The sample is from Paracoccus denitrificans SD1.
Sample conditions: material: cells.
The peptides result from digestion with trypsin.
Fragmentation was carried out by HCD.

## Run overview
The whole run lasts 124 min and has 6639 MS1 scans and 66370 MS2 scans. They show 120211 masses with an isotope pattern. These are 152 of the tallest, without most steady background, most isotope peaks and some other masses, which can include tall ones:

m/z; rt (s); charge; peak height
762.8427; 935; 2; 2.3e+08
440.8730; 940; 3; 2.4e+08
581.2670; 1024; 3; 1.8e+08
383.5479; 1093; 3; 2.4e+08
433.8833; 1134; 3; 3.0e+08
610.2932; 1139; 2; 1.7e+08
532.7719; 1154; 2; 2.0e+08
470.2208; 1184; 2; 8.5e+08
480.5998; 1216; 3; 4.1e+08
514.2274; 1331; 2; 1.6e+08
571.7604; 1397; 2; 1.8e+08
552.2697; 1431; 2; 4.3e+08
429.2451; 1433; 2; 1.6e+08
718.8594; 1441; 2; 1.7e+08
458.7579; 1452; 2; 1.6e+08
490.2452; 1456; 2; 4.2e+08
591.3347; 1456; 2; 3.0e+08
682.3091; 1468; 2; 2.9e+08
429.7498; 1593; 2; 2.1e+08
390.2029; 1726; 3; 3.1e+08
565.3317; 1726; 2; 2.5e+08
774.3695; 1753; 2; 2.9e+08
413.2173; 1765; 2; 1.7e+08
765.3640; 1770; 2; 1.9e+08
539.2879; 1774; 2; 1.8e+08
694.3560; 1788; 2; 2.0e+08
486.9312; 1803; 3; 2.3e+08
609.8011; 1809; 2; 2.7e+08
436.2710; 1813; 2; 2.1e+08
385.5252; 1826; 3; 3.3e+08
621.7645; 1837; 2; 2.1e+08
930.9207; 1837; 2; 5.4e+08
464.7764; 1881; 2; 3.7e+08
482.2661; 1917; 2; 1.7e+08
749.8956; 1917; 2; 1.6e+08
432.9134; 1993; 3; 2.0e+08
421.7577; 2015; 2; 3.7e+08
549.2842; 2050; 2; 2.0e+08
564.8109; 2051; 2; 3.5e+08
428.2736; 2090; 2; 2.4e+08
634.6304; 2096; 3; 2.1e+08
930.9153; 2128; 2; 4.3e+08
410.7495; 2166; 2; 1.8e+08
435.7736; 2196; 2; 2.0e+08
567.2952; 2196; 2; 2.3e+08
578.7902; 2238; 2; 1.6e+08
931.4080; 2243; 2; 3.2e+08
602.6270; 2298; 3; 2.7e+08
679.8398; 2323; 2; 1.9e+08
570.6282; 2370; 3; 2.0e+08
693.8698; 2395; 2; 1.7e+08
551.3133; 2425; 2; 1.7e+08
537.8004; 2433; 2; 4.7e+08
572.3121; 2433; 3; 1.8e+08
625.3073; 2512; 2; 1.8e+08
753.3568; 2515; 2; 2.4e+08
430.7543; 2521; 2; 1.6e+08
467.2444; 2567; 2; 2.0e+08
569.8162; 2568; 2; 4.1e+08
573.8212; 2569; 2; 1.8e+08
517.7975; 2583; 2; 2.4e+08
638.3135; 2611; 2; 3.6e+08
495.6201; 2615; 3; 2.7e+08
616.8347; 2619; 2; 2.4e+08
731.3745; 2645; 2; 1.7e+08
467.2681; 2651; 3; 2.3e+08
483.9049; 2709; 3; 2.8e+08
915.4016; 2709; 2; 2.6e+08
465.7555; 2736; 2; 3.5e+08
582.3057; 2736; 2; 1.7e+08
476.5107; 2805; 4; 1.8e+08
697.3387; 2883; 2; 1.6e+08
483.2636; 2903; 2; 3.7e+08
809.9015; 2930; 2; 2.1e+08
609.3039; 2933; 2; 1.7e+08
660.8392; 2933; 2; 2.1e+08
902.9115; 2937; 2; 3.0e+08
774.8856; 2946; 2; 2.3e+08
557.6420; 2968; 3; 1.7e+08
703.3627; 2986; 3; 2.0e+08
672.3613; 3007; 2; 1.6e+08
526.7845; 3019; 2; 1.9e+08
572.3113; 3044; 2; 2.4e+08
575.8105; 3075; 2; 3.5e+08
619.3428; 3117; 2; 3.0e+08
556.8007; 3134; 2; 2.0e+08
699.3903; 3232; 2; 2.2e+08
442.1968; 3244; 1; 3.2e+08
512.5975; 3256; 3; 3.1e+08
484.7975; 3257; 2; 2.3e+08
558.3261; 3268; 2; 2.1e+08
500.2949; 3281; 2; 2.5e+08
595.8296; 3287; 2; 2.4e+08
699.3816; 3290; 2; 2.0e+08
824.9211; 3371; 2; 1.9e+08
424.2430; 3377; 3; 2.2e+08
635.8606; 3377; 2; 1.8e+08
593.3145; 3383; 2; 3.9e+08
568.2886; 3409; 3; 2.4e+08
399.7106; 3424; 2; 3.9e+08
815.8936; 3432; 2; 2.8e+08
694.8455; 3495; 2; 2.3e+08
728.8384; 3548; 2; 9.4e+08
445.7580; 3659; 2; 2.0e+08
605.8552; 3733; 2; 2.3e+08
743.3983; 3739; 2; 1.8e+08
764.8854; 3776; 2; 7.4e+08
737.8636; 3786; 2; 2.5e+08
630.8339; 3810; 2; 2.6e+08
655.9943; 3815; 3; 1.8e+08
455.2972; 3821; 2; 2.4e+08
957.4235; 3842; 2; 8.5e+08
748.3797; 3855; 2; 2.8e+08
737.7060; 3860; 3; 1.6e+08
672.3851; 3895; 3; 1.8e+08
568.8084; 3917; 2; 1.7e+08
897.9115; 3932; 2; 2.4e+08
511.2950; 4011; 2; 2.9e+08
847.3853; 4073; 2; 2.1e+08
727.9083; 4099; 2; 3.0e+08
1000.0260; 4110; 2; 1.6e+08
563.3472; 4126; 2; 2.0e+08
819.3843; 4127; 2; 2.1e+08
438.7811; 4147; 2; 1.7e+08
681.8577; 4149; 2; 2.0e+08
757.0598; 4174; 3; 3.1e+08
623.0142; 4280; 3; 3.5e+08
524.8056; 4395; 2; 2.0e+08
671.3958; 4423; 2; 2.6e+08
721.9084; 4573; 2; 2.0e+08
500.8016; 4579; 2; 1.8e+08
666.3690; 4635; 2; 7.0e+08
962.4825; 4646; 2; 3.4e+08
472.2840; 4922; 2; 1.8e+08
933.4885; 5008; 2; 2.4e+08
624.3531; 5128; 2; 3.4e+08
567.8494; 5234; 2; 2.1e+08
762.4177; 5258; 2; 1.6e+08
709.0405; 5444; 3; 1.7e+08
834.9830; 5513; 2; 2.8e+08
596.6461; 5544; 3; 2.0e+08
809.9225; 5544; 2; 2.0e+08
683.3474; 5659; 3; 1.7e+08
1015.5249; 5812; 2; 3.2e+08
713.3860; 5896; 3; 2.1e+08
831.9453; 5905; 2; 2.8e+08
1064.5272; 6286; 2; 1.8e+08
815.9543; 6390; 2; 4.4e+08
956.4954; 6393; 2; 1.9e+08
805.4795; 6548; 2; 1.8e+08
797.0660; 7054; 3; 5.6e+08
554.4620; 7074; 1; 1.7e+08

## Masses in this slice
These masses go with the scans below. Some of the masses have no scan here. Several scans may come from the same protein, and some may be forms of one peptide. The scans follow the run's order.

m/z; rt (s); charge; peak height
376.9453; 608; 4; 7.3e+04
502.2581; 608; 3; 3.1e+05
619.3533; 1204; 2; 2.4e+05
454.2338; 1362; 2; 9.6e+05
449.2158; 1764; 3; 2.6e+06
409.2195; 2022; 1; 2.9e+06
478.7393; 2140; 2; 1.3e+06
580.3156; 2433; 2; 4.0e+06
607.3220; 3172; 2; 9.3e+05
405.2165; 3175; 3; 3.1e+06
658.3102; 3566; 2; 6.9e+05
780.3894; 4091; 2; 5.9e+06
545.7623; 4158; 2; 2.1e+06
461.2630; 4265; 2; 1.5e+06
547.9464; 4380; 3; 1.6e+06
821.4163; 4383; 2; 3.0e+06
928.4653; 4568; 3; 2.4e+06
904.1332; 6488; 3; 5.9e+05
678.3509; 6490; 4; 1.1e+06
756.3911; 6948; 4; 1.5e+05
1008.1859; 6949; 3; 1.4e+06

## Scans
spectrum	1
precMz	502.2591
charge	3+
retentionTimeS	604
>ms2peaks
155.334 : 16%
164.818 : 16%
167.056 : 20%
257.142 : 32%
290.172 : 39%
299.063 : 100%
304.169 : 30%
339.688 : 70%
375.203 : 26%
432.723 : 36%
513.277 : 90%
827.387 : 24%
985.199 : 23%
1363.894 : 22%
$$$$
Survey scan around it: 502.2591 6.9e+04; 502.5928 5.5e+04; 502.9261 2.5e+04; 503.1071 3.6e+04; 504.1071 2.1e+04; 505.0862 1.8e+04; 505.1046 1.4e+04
Peak assignments:
m/z 513.28: y5
m/z 257.14: y5 2+
m/z 304.17: b5 2+
m/z 339.69: b6 2+ +A
m/z 375.20: b7 2+ +A
m/z 432.72: b8 2+ +D
Call: LRAEHAADQPGSPR, 0.90
Source protein: Iojap-like protein (Pden_2518, A1B511)

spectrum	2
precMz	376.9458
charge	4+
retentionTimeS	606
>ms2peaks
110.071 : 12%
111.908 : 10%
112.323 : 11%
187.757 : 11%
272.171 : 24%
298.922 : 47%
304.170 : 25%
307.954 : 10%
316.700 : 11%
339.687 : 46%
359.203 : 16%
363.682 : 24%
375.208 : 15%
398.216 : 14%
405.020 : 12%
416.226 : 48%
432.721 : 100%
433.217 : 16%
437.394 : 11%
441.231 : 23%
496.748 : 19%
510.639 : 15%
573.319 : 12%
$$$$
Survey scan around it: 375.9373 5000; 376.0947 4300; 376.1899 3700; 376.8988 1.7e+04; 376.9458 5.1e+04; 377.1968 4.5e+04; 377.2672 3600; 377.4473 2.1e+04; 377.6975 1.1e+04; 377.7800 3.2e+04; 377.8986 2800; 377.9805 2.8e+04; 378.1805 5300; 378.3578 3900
Same neutral mass as scan 1, in a different charge state and at about the same time. Recurring here: that scan's b5 2+, b6 2+, b7 2+ and b8 2+.
Peak assignments:
m/z 272.17: y2 +PR
m/z 359.20: y3 +S
m/z 416.23: y4 +G
m/z 304.17: b5 2+
m/z 339.69: b6 2+ +A
m/z 375.21: b7 2+ +A
m/z 432.72: b8 2+ +D
m/z 496.75: b9 2+ +Q
m/z 398.22: y4-H2O
m/z 110.07: immonium H
Call: LRAEHAADQPGSPR, 0.99
Source protein: Iojap-like protein (Pden_2518, A1B511)

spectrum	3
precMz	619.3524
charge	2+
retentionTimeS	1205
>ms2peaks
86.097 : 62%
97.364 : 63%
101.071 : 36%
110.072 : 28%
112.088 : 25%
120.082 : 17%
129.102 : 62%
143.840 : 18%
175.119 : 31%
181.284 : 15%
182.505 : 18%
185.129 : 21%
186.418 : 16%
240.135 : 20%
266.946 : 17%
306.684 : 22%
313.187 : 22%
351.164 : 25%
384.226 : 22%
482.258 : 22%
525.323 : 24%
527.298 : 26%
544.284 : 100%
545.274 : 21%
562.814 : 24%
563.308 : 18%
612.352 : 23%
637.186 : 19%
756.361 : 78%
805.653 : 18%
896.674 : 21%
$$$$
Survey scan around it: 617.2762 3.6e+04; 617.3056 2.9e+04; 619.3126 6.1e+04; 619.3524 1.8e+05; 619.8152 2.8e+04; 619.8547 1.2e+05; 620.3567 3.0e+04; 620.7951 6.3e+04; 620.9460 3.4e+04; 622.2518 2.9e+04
Peak assignments: none made
Call: no reliable match

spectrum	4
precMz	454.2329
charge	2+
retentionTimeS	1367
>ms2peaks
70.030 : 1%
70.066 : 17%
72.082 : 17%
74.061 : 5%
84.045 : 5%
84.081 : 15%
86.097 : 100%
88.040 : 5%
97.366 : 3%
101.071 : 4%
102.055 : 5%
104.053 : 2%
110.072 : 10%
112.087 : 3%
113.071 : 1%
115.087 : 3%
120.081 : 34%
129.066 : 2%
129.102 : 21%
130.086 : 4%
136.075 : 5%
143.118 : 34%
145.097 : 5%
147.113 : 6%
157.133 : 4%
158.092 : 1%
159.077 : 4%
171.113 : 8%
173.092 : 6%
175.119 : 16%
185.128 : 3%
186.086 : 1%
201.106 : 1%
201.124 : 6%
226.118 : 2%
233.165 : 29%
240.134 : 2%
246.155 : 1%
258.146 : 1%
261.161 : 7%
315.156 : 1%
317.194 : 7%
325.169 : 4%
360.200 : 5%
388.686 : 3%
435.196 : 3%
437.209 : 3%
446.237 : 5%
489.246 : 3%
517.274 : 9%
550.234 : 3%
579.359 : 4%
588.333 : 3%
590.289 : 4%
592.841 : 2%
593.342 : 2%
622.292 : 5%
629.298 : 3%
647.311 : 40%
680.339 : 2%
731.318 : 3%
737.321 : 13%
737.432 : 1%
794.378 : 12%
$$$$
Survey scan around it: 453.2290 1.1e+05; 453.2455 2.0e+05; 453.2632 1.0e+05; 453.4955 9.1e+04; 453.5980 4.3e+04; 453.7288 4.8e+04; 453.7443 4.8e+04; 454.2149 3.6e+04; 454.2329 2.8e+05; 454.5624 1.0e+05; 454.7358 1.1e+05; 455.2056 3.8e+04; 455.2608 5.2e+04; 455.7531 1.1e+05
Peak assignments:
m/z 175.12: y1 +R
m/z 360.20: y3 +GQ
m/z 489.25: y4 +E
m/z 590.29: y5 +T
m/z 647.31: y6 +G
m/z 794.38: y7 +F
m/z 261.16: b2 +LF
m/z 158.09: y1-NH3
m/z 629.30: y6-H2O
m/z 315.16: y6-H2O 2+
m/z 388.69: y7-H2O 2+
m/z 233.17: a2
m/z 159.08: internal-GT
m/z 186.09: internal-GQ
m/z 74.06: immonium T
m/z 84.05: immonium E-H2O
m/z 86.10: immonium L/I
m/z 101.07: immonium Q
m/z 102.06: immonium E
m/z 112.09: immonium R-NH3
m/z 120.08: immonium F
Call: LFGTEGQR, 0.99
Source protein: Short chain enoyl-CoA hydratase (Pden_2905, A1B645)
Probably co-isolated: DADKTEALAEAAR [z=3] - y2 246.16, y3 317.19, y4 446.24, y5 517.27, b7 731.32

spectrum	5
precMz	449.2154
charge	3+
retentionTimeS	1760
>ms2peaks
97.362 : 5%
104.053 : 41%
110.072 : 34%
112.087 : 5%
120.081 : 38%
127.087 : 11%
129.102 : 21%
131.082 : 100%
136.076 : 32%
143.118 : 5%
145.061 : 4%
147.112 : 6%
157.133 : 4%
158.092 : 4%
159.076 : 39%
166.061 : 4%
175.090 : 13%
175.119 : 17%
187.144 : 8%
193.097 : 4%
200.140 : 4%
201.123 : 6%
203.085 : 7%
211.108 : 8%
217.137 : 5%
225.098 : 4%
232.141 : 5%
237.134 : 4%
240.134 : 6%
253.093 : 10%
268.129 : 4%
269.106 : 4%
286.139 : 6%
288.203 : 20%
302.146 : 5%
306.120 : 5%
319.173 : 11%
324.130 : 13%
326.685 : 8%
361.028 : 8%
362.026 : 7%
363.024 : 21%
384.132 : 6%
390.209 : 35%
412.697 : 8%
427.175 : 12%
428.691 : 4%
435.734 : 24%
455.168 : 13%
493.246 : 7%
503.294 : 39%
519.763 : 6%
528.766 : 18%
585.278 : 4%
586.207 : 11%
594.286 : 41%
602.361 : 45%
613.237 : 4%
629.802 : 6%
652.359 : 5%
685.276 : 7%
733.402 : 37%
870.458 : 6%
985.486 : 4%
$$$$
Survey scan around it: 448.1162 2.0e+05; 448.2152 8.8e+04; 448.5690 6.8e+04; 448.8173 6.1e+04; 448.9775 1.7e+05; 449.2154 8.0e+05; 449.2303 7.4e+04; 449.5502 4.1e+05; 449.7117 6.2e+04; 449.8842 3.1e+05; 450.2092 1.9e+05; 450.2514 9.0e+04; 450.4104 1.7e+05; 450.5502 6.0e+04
Peak assignments:
m/z 175.12: y1 +R
m/z 232.14: y2 +G
m/z 319.17: y3 +S
m/z 390.21: y4 +A
m/z 503.29: y5 +I
m/z 602.36: y6 +V
m/z 733.40: y7 +M
m/z 870.46: y8 +H
m/z 435.73: y8 2+
m/z 985.49: y9 +D
m/z 493.25: y9 2+
m/z 528.77: y10 2+ +A
m/z 594.29: y11 2+ +M
m/z 629.80: y12 2+ +A
m/z 159.08: b2 +SA
m/z 613.24: b6
m/z 158.09: y1-NH3
m/z 302.15: y3-NH3
m/z 519.76: y10-H2O 2+
m/z 585.28: y11-H2O 2+
m/z 131.08: a2
m/z 145.06: internal-SG
m/z 175.09: internal-AM-CO
m/z 203.09: internal-AM
m/z 225.10: internal-DH-CO
m/z 253.09: internal-DH
m/z 269.11: internal-HM
m/z 324.13: internal-ADH
m/z 384.13: internal-DHM
m/z 455.17: internal-MADH
m/z 104.05: immonium M
m/z 110.07: immonium H
m/z 112.09: immonium R-NH3
Call: SAMADHMVIASGR, 0.99
Source protein: Iojap-like protein (Pden_2518, A1B511)

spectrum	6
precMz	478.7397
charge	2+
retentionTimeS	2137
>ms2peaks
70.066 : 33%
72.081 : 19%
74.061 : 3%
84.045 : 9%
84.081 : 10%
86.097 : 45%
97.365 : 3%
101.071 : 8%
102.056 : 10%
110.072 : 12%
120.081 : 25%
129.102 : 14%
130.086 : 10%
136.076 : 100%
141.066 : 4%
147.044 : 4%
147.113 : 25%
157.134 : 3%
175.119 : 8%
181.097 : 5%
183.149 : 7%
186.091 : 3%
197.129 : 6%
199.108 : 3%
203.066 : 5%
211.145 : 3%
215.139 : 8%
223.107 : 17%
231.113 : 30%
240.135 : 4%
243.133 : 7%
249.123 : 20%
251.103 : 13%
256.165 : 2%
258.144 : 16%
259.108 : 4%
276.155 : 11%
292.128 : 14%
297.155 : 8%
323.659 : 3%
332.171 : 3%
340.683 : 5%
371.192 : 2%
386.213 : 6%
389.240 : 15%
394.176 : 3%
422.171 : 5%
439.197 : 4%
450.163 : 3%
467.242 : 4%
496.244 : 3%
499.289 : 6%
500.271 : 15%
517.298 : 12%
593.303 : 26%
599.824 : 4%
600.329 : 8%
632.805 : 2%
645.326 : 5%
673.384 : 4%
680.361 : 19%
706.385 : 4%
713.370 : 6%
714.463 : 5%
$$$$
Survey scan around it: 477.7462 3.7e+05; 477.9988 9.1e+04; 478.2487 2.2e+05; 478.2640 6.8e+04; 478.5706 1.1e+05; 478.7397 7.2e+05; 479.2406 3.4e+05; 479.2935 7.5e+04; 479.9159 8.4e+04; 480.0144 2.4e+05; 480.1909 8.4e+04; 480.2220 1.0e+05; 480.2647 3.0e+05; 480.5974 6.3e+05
Peak assignments:
m/z 147.11: y1 +K
m/z 276.16: y2 +E
m/z 389.24: y3 +L
m/z 517.30: y4 +Q
m/z 680.36: y5 +Y
m/z 340.68: y5 2+
m/z 129.10: y1-H2O
m/z 130.09: y1-NH3
m/z 258.14: y2-H2O
m/z 499.29: y4-H2O
m/z 500.27: y4-NH3
m/z 332.17: y5-NH3 2+
m/z 259.11: b2-H2O
m/z 422.17: b3-H2O
m/z 102.06: a1
m/z 249.12: a2
m/z 215.14: internal-LE-CO
m/z 243.13: internal-LE
m/z 292.13: internal-YQ
m/z 371.19: internal-QLE
m/z 439.20: internal-FYQ
m/z 84.05: immonium E-H2O
m/z 84.08: immonium K-NH3
m/z 86.10: immonium L/I
m/z 101.07: immonium Q
m/z 120.08: immonium F
m/z 136.08: immonium Y
Call: EFYQLEK, 0.99
Source protein: Iojap-like protein (Pden_2518, A1B511)

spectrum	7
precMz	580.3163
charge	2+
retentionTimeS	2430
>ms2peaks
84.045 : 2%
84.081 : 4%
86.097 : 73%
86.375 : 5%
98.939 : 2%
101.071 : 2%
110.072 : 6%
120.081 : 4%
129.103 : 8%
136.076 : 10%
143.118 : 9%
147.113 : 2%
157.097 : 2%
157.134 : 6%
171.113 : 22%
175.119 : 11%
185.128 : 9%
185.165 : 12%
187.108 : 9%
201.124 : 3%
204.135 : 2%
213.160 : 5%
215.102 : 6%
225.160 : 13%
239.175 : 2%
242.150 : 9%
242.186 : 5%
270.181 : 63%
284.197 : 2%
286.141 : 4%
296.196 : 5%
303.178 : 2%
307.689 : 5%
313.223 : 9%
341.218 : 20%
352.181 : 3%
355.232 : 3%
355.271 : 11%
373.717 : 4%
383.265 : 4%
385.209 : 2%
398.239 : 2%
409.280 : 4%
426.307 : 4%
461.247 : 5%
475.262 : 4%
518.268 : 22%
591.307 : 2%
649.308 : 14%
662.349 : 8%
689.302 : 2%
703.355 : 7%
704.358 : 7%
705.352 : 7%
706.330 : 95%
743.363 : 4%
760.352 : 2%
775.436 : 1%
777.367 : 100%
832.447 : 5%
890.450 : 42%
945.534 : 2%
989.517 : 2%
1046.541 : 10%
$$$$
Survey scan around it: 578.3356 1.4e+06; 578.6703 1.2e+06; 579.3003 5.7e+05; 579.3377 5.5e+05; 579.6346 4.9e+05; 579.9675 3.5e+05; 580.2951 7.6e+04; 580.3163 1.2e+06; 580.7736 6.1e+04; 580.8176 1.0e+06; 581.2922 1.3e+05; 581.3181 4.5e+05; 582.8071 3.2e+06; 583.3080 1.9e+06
Peak assignments:
m/z 175.12: y1 +R
m/z 303.18: y2 +Q
m/z 461.25: y4 +GT
m/z 518.27: y5 +G
m/z 649.31: y6 +M
m/z 706.33: y7 +G
m/z 777.37: y8 +A
m/z 890.45: y9 +I
m/z 989.52: y10 +V
m/z 1046.54: y11 +G
m/z 171.11: b2 +LG
m/z 270.18: b3 +V
m/z 383.27: b4 +I
m/z 689.30: y7-NH3
m/z 143.12: a2
m/z 242.19: a3
m/z 355.27: a4
m/z 129.10: internal-GV-CO
m/z 157.10: internal-GV
m/z 157.13: internal-IA-CO
m/z 185.13: internal-IA
m/z 185.17: internal-VI-CO
m/z 213.16: internal-VI
m/z 242.15: internal-IAG
m/z 284.20: internal-VIA
m/z 341.22: internal-GVIA
m/z 84.05: immonium Q-NH3
m/z 86.10: immonium L/I
m/z 101.07: immonium Q
Call: LGVIAGMGGTQR, 0.99
Source protein: Short chain enoyl-CoA hydratase (Pden_2905, A1B645)
Probably co-isolated: DVLGIAQTGTGK [z=2] - y1 147.11, y2 204.14, b2 215.10, b4 385.21, y6 591.31, y7 662.35, y8 775.44, y9 832.45, y10 945.53

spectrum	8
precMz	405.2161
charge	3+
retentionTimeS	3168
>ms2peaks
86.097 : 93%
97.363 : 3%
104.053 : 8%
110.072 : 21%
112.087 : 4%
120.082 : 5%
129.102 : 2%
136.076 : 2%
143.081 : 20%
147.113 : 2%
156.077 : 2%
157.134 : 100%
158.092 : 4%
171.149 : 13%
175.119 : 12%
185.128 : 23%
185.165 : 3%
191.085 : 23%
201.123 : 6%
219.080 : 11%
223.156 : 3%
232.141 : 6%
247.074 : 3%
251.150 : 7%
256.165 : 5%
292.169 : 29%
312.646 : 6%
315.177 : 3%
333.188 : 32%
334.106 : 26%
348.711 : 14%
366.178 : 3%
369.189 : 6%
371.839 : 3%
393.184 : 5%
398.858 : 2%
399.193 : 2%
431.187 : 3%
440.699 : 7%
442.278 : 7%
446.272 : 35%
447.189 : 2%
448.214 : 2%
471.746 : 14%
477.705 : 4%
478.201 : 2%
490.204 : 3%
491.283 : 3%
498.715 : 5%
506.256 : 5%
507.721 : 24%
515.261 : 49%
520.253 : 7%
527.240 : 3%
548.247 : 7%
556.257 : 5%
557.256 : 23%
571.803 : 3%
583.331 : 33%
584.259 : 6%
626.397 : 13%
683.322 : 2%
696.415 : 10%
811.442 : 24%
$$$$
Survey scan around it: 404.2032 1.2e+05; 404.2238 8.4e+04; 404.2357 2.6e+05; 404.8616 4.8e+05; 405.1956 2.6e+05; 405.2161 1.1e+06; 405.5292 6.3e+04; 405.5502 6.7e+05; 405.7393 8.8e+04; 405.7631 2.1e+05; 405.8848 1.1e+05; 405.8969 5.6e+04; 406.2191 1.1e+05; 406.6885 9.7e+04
Peak assignments:
m/z 175.12: y1 +R
m/z 232.14: y2 +G
m/z 333.19: y3 +T
m/z 446.27: y4 +L
m/z 583.33: y5 +H
m/z 292.17: y5 2+
m/z 696.42: y6 +L
m/z 348.71: y6 2+
m/z 811.44: y7 +D
m/z 471.75: y8 2+ +M
m/z 515.26: y9 2+ +S
m/z 571.80: y10 2+ +L
m/z 185.13: b2 +AL
m/z 158.09: y1-NH3
m/z 315.18: y3-H2O
m/z 506.26: y9-H2O 2+
m/z 157.13: a2
m/z 191.09: internal-SM-CO
m/z 201.12: internal-LS
m/z 219.08: internal-SM
m/z 223.16: internal-LH-CO
m/z 247.07: internal-MD
m/z 251.15: internal-LH
m/z 334.11: internal-SMD
m/z 366.18: internal-DLH
m/z 447.19: internal-LSMD
m/z 86.10: immonium L/I
m/z 104.05: immonium M
m/z 110.07: immonium H
m/z 112.09: immonium R-NH3
Call: ALSMDLHLTGR, 0.99
Source protein: Short chain enoyl-CoA hydratase (Pden_2905, A1B645)

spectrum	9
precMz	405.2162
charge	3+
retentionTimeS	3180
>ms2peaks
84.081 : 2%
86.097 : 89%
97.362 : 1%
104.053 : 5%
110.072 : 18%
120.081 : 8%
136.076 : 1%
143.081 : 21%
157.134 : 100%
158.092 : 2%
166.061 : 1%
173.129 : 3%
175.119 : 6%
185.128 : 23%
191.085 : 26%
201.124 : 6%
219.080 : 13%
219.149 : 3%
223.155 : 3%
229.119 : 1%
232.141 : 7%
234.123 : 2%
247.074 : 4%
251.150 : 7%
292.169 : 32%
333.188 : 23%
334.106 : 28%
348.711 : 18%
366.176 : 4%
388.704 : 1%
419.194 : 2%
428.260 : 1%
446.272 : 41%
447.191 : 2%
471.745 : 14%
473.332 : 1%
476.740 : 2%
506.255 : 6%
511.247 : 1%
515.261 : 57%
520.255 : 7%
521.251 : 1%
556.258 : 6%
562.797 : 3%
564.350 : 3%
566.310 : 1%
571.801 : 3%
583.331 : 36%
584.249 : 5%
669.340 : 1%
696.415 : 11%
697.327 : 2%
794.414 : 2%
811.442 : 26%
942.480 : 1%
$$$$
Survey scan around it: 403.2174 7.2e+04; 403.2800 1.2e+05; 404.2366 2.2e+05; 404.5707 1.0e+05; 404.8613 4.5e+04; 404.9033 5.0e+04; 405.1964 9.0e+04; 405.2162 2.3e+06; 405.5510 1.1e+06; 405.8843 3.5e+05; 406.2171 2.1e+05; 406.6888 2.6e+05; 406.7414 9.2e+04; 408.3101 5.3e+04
The same precursor as scan 8 and at about the same time. Recurring here: that scan's y5, y5 2+, y6, y6 2+, y7, y8 2+, y9 2+ and y10 2+.
Peak assignments:
m/z 175.12: y1 +R
m/z 232.14: y2 +G
m/z 333.19: y3 +T
m/z 446.27: y4 +L
m/z 583.33: y5 +H
m/z 292.17: y5 2+
m/z 696.42: y6 +L
m/z 348.71: y6 2+
m/z 811.44: y7 +D
m/z 942.48: y8 +M
m/z 471.75: y8 2+
m/z 515.26: y9 2+ +S
m/z 571.80: y10 2+ +L
m/z 185.13: b2 +AL
m/z 158.09: y1-NH3
m/z 428.26: y4-H2O
m/z 566.31: y5-NH3
m/z 794.41: y7-NH3
m/z 506.26: y9-H2O 2+
m/z 562.80: y10-H2O 2+
m/z 157.13: a2
m/z 173.13: internal-LS-CO
m/z 191.09: internal-SM-CO
m/z 201.12: internal-LS
m/z 219.08: internal-SM
m/z 223.16: internal-LH-CO
m/z 229.12: internal-DL
m/z 247.07: internal-MD
m/z 251.15: internal-LH
m/z 334.11: internal-SMD
m/z 366.18: internal-DLH
m/z 447.19: internal-LSMD
m/z 86.10: immonium L/I
m/z 104.05: immonium M
m/z 110.07: immonium H
Call: ALSMDLHLTGR, 0.99
Source protein: Short chain enoyl-CoA hydratase (Pden_2905, A1B645)

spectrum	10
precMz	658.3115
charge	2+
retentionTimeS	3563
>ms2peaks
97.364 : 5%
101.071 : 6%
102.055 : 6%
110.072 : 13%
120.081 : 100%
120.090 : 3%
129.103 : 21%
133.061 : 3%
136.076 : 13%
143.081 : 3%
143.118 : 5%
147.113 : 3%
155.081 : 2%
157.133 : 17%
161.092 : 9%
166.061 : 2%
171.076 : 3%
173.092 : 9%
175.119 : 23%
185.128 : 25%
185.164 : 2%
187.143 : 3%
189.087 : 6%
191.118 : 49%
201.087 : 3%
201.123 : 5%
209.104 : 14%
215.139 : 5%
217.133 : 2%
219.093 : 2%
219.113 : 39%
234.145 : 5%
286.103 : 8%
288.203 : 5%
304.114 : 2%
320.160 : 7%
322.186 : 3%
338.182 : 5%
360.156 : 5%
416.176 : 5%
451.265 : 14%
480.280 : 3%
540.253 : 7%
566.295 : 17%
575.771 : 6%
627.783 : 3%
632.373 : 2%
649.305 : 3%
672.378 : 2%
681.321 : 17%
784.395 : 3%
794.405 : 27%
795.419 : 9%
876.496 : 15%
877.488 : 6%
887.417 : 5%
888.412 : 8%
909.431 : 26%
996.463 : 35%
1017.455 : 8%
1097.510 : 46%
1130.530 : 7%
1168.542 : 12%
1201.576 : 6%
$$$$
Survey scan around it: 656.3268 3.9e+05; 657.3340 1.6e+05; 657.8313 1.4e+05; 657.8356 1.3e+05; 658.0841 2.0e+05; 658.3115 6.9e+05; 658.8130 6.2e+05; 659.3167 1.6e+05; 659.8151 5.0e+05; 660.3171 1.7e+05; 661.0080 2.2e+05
Peak assignments: none made
Call: not identified

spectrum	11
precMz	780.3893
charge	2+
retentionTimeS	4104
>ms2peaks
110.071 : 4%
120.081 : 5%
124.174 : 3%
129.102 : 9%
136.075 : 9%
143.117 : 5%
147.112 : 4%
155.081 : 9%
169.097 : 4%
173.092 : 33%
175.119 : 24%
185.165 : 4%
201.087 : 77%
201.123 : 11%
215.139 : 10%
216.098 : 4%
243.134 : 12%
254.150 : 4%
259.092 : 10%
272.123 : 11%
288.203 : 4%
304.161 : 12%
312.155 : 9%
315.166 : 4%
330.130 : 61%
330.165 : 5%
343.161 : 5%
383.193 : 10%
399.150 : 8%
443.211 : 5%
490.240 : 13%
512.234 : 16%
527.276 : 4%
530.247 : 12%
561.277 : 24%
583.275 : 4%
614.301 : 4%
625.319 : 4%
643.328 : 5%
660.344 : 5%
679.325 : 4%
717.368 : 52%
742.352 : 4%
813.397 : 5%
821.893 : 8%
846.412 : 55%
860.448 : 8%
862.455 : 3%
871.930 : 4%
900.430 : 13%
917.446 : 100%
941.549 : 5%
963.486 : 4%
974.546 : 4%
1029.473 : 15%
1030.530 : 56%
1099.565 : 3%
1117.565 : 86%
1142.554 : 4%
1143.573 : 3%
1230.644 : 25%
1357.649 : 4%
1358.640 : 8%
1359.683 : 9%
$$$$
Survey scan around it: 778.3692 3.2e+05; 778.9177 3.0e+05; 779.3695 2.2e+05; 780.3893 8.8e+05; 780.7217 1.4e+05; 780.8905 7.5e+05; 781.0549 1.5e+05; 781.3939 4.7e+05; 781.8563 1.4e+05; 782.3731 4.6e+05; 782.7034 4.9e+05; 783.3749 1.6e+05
Peak assignments:
m/z 175.12: y1 +R
m/z 304.16: y2 +E
m/z 490.24: y3 +W
m/z 561.28: y4 +A
m/z 660.34: y5 +V
m/z 717.37: y6 +G
m/z 846.41: y7 +E
m/z 917.45: y8 +A
m/z 1030.53: y9 +L
m/z 1117.57: y10 +S
m/z 1230.64: y11 +L
m/z 1359.68: y12 +E
m/z 201.09: b2 +AE
m/z 330.13: b3 +E
m/z 443.21: b4 +L
m/z 530.25: b5 +S
m/z 643.33: b6 +L
m/z 900.43: b9 +AEG
m/z 512.23: b5-H2O
m/z 625.32: b6-H2O
m/z 173.09: a2
m/z 201.12: internal-LS
m/z 215.14: internal-EL-CO
m/z 243.13: internal-EL
m/z 259.09: internal-EE
m/z 312.16: internal-ELS-H2O
m/z 330.17: internal-ELS
Call: AEELSLAEGVAWER, 0.99
Source protein: Short chain enoyl-CoA hydratase (Pden_2905, A1B645)

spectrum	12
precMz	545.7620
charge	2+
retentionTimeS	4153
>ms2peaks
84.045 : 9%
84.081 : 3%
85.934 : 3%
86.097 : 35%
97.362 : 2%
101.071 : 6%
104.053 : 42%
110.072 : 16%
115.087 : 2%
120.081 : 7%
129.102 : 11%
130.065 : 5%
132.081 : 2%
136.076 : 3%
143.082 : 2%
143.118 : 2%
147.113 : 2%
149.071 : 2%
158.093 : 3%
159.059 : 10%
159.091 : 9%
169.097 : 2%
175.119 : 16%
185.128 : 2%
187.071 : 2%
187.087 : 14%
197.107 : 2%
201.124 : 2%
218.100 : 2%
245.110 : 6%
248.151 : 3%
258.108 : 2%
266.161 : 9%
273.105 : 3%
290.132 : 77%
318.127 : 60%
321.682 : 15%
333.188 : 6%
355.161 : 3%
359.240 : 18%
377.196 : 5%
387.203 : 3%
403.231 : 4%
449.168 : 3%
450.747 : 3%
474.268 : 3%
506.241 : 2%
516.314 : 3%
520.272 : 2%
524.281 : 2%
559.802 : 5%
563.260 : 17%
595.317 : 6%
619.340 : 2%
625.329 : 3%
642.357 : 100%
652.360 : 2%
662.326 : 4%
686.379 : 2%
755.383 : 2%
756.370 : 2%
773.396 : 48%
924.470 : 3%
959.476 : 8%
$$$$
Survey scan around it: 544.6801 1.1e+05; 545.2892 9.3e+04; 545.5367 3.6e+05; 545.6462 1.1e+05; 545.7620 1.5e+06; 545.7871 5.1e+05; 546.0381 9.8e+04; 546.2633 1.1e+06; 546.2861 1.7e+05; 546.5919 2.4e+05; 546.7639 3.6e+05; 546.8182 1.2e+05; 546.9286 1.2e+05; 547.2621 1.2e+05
Peak assignments:
m/z 175.12: y1 +R
m/z 359.24: y3 +AL
m/z 474.27: y4 +D
m/z 642.36: y6 +PA
m/z 321.68: y6 2+
m/z 773.40: y7 +M
m/z 387.20: y7 2+
m/z 959.48: y8 +W
m/z 318.13: b2 +MW
m/z 449.17: b3 +M
m/z 158.09: y1-NH3
m/z 625.33: y6-NH3
m/z 755.38: y7-H2O
m/z 756.37: y7-NH3
m/z 290.13: a2
m/z 169.10: internal-PA
m/z 185.13: internal-AL
m/z 187.07: internal-AD
m/z 258.11: internal-ADA
m/z 355.16: internal-PADA
m/z 86.10: immonium L/I
m/z 104.05: immonium M
m/z 159.09: immonium W
Call: MWMPADALR, 0.99
Source protein: Iojap-like protein (Pden_2518, A1B511)

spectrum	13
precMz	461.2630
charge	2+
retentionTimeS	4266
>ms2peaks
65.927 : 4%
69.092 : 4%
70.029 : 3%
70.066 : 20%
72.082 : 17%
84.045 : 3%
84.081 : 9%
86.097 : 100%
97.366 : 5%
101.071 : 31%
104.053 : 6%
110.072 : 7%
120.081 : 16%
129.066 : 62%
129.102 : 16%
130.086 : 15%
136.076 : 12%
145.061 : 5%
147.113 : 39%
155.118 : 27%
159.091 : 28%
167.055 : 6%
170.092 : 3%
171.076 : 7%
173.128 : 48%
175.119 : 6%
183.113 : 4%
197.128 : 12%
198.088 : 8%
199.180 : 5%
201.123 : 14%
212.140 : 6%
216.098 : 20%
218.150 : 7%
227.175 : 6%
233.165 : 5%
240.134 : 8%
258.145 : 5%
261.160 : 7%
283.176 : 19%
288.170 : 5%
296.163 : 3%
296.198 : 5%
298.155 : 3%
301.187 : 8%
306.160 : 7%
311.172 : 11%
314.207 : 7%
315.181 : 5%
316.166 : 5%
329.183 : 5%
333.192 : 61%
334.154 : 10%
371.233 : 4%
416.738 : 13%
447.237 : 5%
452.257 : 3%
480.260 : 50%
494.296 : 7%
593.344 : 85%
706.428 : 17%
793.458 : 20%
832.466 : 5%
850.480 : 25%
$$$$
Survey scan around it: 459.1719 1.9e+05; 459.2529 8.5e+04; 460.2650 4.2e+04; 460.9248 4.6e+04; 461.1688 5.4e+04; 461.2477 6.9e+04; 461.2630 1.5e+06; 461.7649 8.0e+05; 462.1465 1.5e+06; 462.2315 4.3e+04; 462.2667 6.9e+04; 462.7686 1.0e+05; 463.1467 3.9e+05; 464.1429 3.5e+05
Peak assignments:
m/z 147.11: y1 +K
m/z 333.19: y2 +W
m/z 480.26: y3 +F
m/z 593.34: y4 +L
m/z 706.43: y5 +I
m/z 793.46: y6 +S
m/z 850.48: y7 +G
m/z 129.07: b2 +AG
m/z 216.10: b3 +S
m/z 329.18: b4 +I
m/z 129.10: y1-H2O
m/z 130.09: y1-NH3
m/z 315.18: y2-H2O
m/z 316.17: y2-NH3
m/z 832.47: y7-H2O
m/z 416.74: y7-H2O 2+
m/z 198.09: b3-H2O
m/z 311.17: b4-H2O
m/z 101.07: a2
m/z 301.19: a4
m/z 452.26: prec-H2O 2+
m/z 145.06: internal-GS
m/z 173.13: internal-SI-CO
m/z 183.11: internal-SI-H2O
m/z 199.18: internal-IL-CO
m/z 201.12: internal-SI
m/z 227.18: internal-IL
m/z 233.17: internal-LF-CO
m/z 240.13: internal-GSI-H2O
m/z 258.15: internal-GSI
m/z 261.16: internal-LF
m/z 296.20: internal-SIL-H2O
m/z 306.16: internal-FW-CO
m/z 314.21: internal-SIL
m/z 334.15: internal-FW
m/z 447.24: internal-LFW
m/z 84.08: immonium K-NH3
m/z 86.10: immonium L/I
m/z 120.08: immonium F
m/z 159.09: immonium W
Call: AGSILFWK, 0.99
Source protein: Multisubunit potassium/proton antiporter, PhaD subunit (Pden_0699, A1AZW7)

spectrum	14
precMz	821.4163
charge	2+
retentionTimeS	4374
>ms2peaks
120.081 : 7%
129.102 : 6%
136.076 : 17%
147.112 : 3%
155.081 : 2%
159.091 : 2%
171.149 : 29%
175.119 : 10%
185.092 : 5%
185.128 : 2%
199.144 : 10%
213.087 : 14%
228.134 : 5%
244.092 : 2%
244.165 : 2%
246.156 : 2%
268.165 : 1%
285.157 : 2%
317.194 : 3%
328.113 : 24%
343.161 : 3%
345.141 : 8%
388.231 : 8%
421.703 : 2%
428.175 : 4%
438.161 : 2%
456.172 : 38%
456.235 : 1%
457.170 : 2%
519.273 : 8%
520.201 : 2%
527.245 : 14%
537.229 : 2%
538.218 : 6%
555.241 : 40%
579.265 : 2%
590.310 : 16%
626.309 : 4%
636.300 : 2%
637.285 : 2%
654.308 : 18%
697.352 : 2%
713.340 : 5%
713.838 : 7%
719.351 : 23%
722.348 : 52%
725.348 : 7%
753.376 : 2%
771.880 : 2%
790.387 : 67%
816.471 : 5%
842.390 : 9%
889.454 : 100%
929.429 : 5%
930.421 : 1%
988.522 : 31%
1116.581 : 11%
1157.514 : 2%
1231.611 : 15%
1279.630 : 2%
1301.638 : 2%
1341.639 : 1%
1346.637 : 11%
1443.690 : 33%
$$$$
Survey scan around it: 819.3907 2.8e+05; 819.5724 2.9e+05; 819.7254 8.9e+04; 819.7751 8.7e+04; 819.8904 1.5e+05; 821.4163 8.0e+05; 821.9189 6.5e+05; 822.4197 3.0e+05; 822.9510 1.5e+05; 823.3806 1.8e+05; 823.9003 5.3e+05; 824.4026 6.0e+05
Peak assignments:
m/z 175.12: y1 +R
m/z 246.16: y2 +A
m/z 317.19: y3 +A
m/z 388.23: y4 +A
m/z 519.27: y5 +M
m/z 590.31: y6 +A
m/z 719.35: y7 +E
m/z 790.39: y8 +A
m/z 889.45: y9 +V
m/z 988.52: y10 +V
m/z 1116.58: y11 +Q
m/z 1231.61: y12 +D
m/z 1346.64: y13 +D
m/z 1443.69: y14 +P
m/z 722.35: y14 2+
m/z 771.88: y15 2+ +V
m/z 199.14: b2 +VV
m/z 654.31: b6
m/z 753.38: b7 +V
m/z 713.34: y14-H2O 2+
m/z 713.84: y14-NH3 2+
m/z 636.30: b6-H2O
m/z 637.29: b6-NH3
m/z 171.15: a2
m/z 185.09: internal-PD-CO
m/z 213.09: internal-PD
m/z 228.13: internal-QV
m/z 244.09: internal-DQ
m/z 328.11: internal-PDD
m/z 343.16: internal-DQV
m/z 456.17: internal-PDDQ
m/z 555.24: internal-PDDQV
Call: VVPDDQVVAEAMAAAR, 0.99
Source protein: Short chain enoyl-CoA hydratase (Pden_2905, A1B645)

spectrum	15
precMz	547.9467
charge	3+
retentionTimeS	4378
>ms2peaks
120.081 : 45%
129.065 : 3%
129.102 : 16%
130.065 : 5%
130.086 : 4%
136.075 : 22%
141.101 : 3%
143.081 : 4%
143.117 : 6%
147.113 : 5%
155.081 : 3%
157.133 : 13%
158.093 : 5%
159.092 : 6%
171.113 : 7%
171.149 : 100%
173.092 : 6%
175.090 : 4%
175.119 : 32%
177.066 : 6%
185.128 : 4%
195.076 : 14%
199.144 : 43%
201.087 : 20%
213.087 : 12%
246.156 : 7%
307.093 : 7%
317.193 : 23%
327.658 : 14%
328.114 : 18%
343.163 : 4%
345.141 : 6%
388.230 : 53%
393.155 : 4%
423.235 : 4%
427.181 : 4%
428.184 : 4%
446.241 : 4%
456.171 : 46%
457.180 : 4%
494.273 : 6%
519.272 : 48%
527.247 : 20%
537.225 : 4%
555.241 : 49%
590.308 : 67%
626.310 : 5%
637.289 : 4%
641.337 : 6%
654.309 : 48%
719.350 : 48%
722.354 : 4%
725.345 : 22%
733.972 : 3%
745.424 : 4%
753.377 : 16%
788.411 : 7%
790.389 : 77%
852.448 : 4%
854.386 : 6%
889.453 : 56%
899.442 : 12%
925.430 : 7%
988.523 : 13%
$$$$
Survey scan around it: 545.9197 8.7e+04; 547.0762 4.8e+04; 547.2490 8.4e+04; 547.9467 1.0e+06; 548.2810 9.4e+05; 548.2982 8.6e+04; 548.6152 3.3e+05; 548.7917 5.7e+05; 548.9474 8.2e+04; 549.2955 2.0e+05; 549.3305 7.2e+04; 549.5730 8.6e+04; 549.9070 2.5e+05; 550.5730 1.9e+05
The same neutral mass as scan 14, at another charge and at about the same time. The peaks in common include scan 14's y4, y5, y6, y7, y8, y9, y10 and y14 2+.
Peak assignments:
m/z 175.12: y1 +R
m/z 246.16: y2 +A
m/z 317.19: y3 +A
m/z 388.23: y4 +A
m/z 519.27: y5 +M
m/z 590.31: y6 +A
m/z 719.35: y7 +E
m/z 790.39: y8 +A
m/z 889.45: y9 +V
m/z 988.52: y10 +V
m/z 722.35: y14 2+
m/z 199.14: b2 +VV
m/z 654.31: b6
m/z 753.38: b7 +V
m/z 852.45: b8 +V
m/z 158.09: y1-NH3
m/z 637.29: b6-NH3
m/z 171.15: a2
m/z 626.31: a6
m/z 143.08: internal-AA
m/z 143.12: internal-VA-CO
m/z 171.11: internal-VA
m/z 173.09: internal-AE-CO
m/z 201.09: internal-AE
m/z 213.09: internal-PD
m/z 328.11: internal-PDD
m/z 343.16: internal-DQV
m/z 427.18: internal-VPDD
m/z 456.17: internal-PDDQ
m/z 555.24: internal-PDDQV
Call: VVPDDQVVAEAMAAAR, 0.99
Source protein: Short chain enoyl-CoA hydratase (Pden_2905, A1B645)

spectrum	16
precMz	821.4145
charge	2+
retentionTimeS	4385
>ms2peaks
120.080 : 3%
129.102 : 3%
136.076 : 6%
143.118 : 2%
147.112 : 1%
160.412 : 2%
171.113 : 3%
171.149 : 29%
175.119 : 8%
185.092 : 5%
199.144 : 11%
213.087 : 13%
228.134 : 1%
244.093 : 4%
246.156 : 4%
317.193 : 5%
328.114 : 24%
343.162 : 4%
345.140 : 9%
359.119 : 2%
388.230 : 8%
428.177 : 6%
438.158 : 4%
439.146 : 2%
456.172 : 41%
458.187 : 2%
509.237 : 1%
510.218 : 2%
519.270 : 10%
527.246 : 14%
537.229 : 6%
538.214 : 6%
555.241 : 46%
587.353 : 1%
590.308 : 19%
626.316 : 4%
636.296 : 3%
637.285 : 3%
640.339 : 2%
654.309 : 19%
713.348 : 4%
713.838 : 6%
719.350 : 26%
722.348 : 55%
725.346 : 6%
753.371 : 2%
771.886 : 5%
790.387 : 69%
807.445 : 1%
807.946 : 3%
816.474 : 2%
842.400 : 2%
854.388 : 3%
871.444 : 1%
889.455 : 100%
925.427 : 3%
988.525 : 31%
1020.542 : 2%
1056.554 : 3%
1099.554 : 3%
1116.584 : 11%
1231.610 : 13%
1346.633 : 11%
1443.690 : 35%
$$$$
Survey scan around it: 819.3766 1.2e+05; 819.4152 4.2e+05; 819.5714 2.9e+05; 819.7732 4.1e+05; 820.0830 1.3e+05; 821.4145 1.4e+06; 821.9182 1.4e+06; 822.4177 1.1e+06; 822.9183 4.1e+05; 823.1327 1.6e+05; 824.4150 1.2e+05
The same precursor as scan 14 and at about the same time. Shared peaks include scan 14's y9, y10, y11, y12, y13, y14, y14 2+ and y15 2+.
Peak assignments:
m/z 175.12: y1 +R
m/z 246.16: y2 +A
m/z 317.19: y3 +A
m/z 388.23: y4 +A
m/z 519.27: y5 +M
m/z 590.31: y6 +A
m/z 719.35: y7 +E
m/z 790.39: y8 +A
m/z 889.46: y9 +V
m/z 988.53: y10 +V
m/z 1116.58: y11 +Q
m/z 1231.61: y12 +D
m/z 1346.63: y13 +D
m/z 1443.69: y14 +P
m/z 722.35: y14 2+
m/z 771.89: y15 2+ +V
m/z 199.14: b2 +VV
m/z 654.31: b6
m/z 753.37: b7 +V
m/z 871.44: y9-H2O
m/z 1099.55: y11-NH3
m/z 713.35: y14-H2O 2+
m/z 713.84: y14-NH3 2+
m/z 636.30: b6-H2O
m/z 637.29: b6-NH3
m/z 171.15: a2
m/z 626.32: a6
m/z 143.12: internal-VA-CO
m/z 171.11: internal-VA
m/z 185.09: internal-PD-CO
m/z 213.09: internal-PD
m/z 228.13: internal-QV
m/z 244.09: internal-DQ
m/z 328.11: internal-PDD
m/z 343.16: internal-DQV
m/z 359.12: internal-DDQ
m/z 456.17: internal-PDDQ
m/z 458.19: internal-DDQV
m/z 555.24: internal-PDDQV
Call: VVPDDQVVAEAMAAAR, 0.99
Source protein: Short chain enoyl-CoA hydratase (Pden_2905, A1B645)

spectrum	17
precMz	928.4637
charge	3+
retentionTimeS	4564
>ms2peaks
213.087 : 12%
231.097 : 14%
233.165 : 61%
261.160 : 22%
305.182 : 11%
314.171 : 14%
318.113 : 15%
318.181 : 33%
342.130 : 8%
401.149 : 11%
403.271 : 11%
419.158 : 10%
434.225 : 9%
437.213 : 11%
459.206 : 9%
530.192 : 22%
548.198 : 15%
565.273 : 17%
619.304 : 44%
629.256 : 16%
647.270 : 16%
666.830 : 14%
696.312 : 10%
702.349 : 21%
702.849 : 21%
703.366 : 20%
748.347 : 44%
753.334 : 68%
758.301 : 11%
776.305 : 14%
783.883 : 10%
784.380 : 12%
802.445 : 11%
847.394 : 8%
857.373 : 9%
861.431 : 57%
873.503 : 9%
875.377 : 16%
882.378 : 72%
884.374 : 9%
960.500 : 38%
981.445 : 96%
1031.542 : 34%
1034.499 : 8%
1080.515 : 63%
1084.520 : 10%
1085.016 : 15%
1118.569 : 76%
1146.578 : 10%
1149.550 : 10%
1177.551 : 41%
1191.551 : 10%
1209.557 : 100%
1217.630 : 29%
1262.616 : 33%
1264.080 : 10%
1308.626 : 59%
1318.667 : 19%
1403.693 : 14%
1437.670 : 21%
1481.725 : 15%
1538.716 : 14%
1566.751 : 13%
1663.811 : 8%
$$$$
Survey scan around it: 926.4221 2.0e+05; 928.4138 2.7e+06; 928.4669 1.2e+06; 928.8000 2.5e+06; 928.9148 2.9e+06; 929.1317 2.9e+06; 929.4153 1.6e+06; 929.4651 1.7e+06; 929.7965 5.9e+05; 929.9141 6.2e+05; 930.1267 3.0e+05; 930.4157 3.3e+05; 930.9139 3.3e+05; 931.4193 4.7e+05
Peak assignments:
m/z 305.18: y3 +GTK
m/z 434.23: y4 +E
m/z 619.30: y6 +GQ
m/z 748.35: y7 +E
m/z 861.43: y8 +L
m/z 960.50: y9 +V
m/z 1031.54: y10 +A
m/z 1118.57: y11 +S
m/z 1663.81: y16
m/z 314.17: b3 +LAE
m/z 1217.63: b12
m/z 666.83: b13 2+ +D
m/z 1403.69: b14 +A
m/z 702.35: b14 2+
m/z 1566.75: b15 +Y
m/z 783.88: b15 2+
m/z 702.85: b14 2+ isotope
m/z 784.38: b15 2+ isotope
Call: LAEATAAQLHNPDAYVSAVLEGQEGTK, 0.99
Source protein: Multisubunit potassium/proton antiporter, PhaD subunit (Pden_0699, A1AZW7)
Probably co-isolated: GMETEVEVVEGMQFDR [z=2] - b3 318.11, b4 419.16, y3 437.21, b5 548.20, y4 565.27, b6 647.27, y5 696.31, y6 753.33, b8 875.38, y7 882.38, y8 981.45, y9 1080.52, y10 1209.56, y11 1308.63, y12 1437.67, y13 1538.72

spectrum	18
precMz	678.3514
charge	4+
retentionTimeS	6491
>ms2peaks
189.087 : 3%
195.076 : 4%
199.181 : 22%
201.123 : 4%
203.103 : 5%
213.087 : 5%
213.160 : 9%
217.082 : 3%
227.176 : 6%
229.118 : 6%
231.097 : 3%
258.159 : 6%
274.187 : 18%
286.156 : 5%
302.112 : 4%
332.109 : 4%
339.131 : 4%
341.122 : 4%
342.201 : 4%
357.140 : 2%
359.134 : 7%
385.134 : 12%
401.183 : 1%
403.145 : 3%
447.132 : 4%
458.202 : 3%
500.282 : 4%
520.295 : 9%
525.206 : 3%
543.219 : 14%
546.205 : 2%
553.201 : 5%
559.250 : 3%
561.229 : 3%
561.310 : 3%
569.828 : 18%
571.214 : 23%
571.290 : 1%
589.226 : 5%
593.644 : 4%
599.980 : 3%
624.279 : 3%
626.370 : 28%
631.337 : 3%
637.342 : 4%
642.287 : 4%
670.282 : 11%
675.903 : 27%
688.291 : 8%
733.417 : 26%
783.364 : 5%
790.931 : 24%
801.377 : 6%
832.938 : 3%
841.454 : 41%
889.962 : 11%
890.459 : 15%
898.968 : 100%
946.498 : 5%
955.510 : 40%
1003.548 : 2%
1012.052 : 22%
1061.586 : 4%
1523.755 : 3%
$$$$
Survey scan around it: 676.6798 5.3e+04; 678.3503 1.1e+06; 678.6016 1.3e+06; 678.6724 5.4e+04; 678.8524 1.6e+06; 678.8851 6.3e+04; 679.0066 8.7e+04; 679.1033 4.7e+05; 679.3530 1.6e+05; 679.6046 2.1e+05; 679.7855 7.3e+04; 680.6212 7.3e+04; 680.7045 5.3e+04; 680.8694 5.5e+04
Peak assignments:
m/z 274.19: y2 +VR
m/z 500.28: y4 +PE
m/z 520.30: y8 2+
m/z 569.83: y9 2+ +V
m/z 626.37: y10 2+ +I
m/z 675.90: y11 2+ +V
m/z 733.42: y12 2+ +D
m/z 790.93: y13 2+ +D
m/z 841.45: y14 2+ +T
m/z 561.31: y14 3+
m/z 898.97: y15 2+ +D
m/z 955.51: y16 2+ +I
m/z 637.34: y16 3+
m/z 1012.05: y17 2+ +L
m/z 1061.59: y18 2+ +V
m/z 231.10: b2 +ET
m/z 403.15: b4 +GD
m/z 589.23: b5 +W
m/z 688.29: b6 +V
m/z 801.38: b7 +L
m/z 832.94: y14-NH3 2+
m/z 889.96: y15-H2O 2+
m/z 890.46: y15-NH3 2+
m/z 946.50: y16-H2O 2+
m/z 1003.55: y17-NH3 2+
m/z 213.09: b2-H2O
m/z 385.13: b4-H2O
m/z 571.21: b5-H2O
m/z 670.28: b6-H2O
m/z 783.36: b7-H2O
m/z 203.10: a2
m/z 561.23: a5
m/z 189.09: internal-DT-CO
m/z 199.18: internal-LI-CO
m/z 201.12: internal-ID-CO
m/z 213.16: internal-VL
m/z 217.08: internal-DT
m/z 227.18: internal-LI
m/z 229.12: internal-ID
m/z 258.16: internal-WV-CO
m/z 286.16: internal-WV
m/z 302.11: internal-DW
m/z 332.11: internal-DTD
m/z 342.20: internal-LID
m/z 359.13: internal-GDW
m/z 401.18: internal-DWV
m/z 458.20: internal-GDWV
Call: ETGDWVLIDTDDVIVHVFRPEVR, 0.99
Source protein: Iojap-like protein (Pden_2518, A1B511)

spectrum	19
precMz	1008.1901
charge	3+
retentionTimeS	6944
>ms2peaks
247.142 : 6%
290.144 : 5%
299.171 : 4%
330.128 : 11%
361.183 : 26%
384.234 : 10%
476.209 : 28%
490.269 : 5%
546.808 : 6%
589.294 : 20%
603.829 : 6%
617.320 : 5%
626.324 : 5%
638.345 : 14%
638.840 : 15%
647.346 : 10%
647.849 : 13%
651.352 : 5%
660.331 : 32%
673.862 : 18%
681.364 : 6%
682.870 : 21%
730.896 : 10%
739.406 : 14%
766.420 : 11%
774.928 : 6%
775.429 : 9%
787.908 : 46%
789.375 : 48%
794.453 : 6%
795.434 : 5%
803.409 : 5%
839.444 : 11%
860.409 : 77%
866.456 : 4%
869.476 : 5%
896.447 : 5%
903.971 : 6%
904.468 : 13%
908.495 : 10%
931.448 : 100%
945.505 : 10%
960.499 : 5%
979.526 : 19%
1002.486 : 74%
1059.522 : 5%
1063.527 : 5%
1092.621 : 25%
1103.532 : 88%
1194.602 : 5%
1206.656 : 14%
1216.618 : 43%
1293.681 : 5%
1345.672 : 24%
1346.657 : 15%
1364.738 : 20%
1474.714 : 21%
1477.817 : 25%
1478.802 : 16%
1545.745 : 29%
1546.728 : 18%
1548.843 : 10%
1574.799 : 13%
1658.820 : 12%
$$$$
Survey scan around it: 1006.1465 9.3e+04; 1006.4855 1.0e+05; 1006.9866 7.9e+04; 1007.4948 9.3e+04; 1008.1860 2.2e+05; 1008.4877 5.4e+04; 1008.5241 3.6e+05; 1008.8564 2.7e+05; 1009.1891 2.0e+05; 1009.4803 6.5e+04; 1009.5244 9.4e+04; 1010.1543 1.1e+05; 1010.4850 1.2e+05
Peak assignments:
m/z 290.14: y2 +DR
m/z 361.18: y3 +A
m/z 476.21: y4 +D
m/z 589.29: y5 +L
m/z 660.33: y6 +A
m/z 789.38: y7 +E
m/z 860.41: y8 +A
m/z 931.45: y9 +A
m/z 1002.49: y10 +A
m/z 1103.53: y11 +T
m/z 1216.62: y12 +L
m/z 1345.67: y13 +E
m/z 1474.71: y14 +E
m/z 1545.75: y15 +A
m/z 1658.82: y16 +L
m/z 384.23: b3 +LNR
m/z 681.36: b6 +PEA
m/z 794.45: b7 +L
m/z 908.50: b8 +N
m/z 979.53: b9 +A
m/z 490.27: b9 2+
m/z 1092.62: b10 +L
m/z 546.81: b10 2+
m/z 1206.66: b11 +N
m/z 603.83: b11 2+
m/z 1293.68: b12 +S
m/z 647.35: b12 2+
m/z 1364.74: b13 +A
m/z 682.87: b13 2+
m/z 1477.82: b14 +L
m/z 739.41: b14 2+
m/z 1548.84: b15 +A
m/z 774.93: b15 2+
m/z 839.44: b16 2+ +E
m/z 903.97: b17 2+ +E
m/z 960.50: b18 2+ +L
m/z 638.35: b12-H2O 2+
m/z 638.84: b12-NH3 2+
m/z 673.86: b13-H2O 2+
m/z 730.90: b14-NH3 2+
m/z 766.42: b15-NH3 2+
m/z 299.17: internal-ALN
m/z 330.13: internal-AEE
m/z 647.85: b12 2+ isotope
m/z 775.43: b15 2+ isotope
m/z 904.47: b17 2+ isotope
Call: LNRPEALNALNSALAEELTAAAEALDADR, 0.99
Source protein: Short chain enoyl-CoA hydratase (Pden_2905, A1B645)

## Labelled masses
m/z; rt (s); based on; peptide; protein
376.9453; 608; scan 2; LRAEHAADQPGSPR; Iojap-like protein (A1B511)
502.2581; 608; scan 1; LRAEHAADQPGSPR; Iojap-like protein (A1B511)
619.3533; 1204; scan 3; unknown; -
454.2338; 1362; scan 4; LFGTEGQR; Short chain enoyl-CoA hydratase (A1B645)
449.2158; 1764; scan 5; SAMADHMVIASGR; Iojap-like protein (A1B511)
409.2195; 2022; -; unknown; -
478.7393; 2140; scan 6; EFYQLEK; Iojap-like protein (A1B511)
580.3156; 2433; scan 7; LGVIAGMGGTQR; Short chain enoyl-CoA hydratase (A1B645)
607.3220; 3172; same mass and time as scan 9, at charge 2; ALSMDLHLTGR; Short chain enoyl-CoA hydratase (A1B645)
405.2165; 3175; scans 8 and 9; ALSMDLHLTGR; Short chain enoyl-CoA hydratase (A1B645)
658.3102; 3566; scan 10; unknown; -
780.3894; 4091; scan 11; AEELSLAEGVAWER; Short chain enoyl-CoA hydratase (A1B645)
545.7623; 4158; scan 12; MWMPADALR; Iojap-like protein (A1B511)
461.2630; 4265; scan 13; AGSILFWK; Multisubunit potassium/proton antiporter, PhaD subunit (A1AZW7)
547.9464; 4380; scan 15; VVPDDQVVAEAMAAAR; Short chain enoyl-CoA hydratase (A1B645)
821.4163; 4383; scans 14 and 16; VVPDDQVVAEAMAAAR; Short chain enoyl-CoA hydratase (A1B645)
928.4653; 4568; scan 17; LAEATAAQLHNPDAYVSAVLEGQEGTK; Multisubunit potassium/proton antiporter, PhaD subunit (A1AZW7)
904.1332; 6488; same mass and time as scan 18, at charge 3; ETGDWVLIDTDDVIVHVFRPEVR; Iojap-like protein (A1B511)
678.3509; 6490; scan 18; ETGDWVLIDTDDVIVHVFRPEVR; Iojap-like protein (A1B511)
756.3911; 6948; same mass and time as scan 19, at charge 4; LNRPEALNALNSALAEELTAAAEALDADR; Short chain enoyl-CoA hydratase (A1B645)
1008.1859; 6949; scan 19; LNRPEALNALNSALAEELTAAAEALDADR; Short chain enoyl-CoA hydratase (A1B645)

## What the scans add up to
- Scans 1, 2, 5, 6, 12 and 18: 5 peptides of Iojap-like protein (Pden_2518, A1B511). These scans cover residues 9-21, 51-89 and 96-109 of its 110 residues.
- Scans 4, 7, 8, 9, 11, 14, 15, 16 and 19: 6 peptides of Short chain enoyl-CoA hydratase (Pden_2905, A1B645). These scans cover residues 18-46, 133-144, 152-162, 178-193, 213-226 and 232-239 of its 256 residues.
- Scans 13 and 17: 2 peptides of Multisubunit potassium/proton antiporter, PhaD subunit (Pden_0699, A1AZW7). These scans cover residues 429-436 and 504-530 of its 530 residues.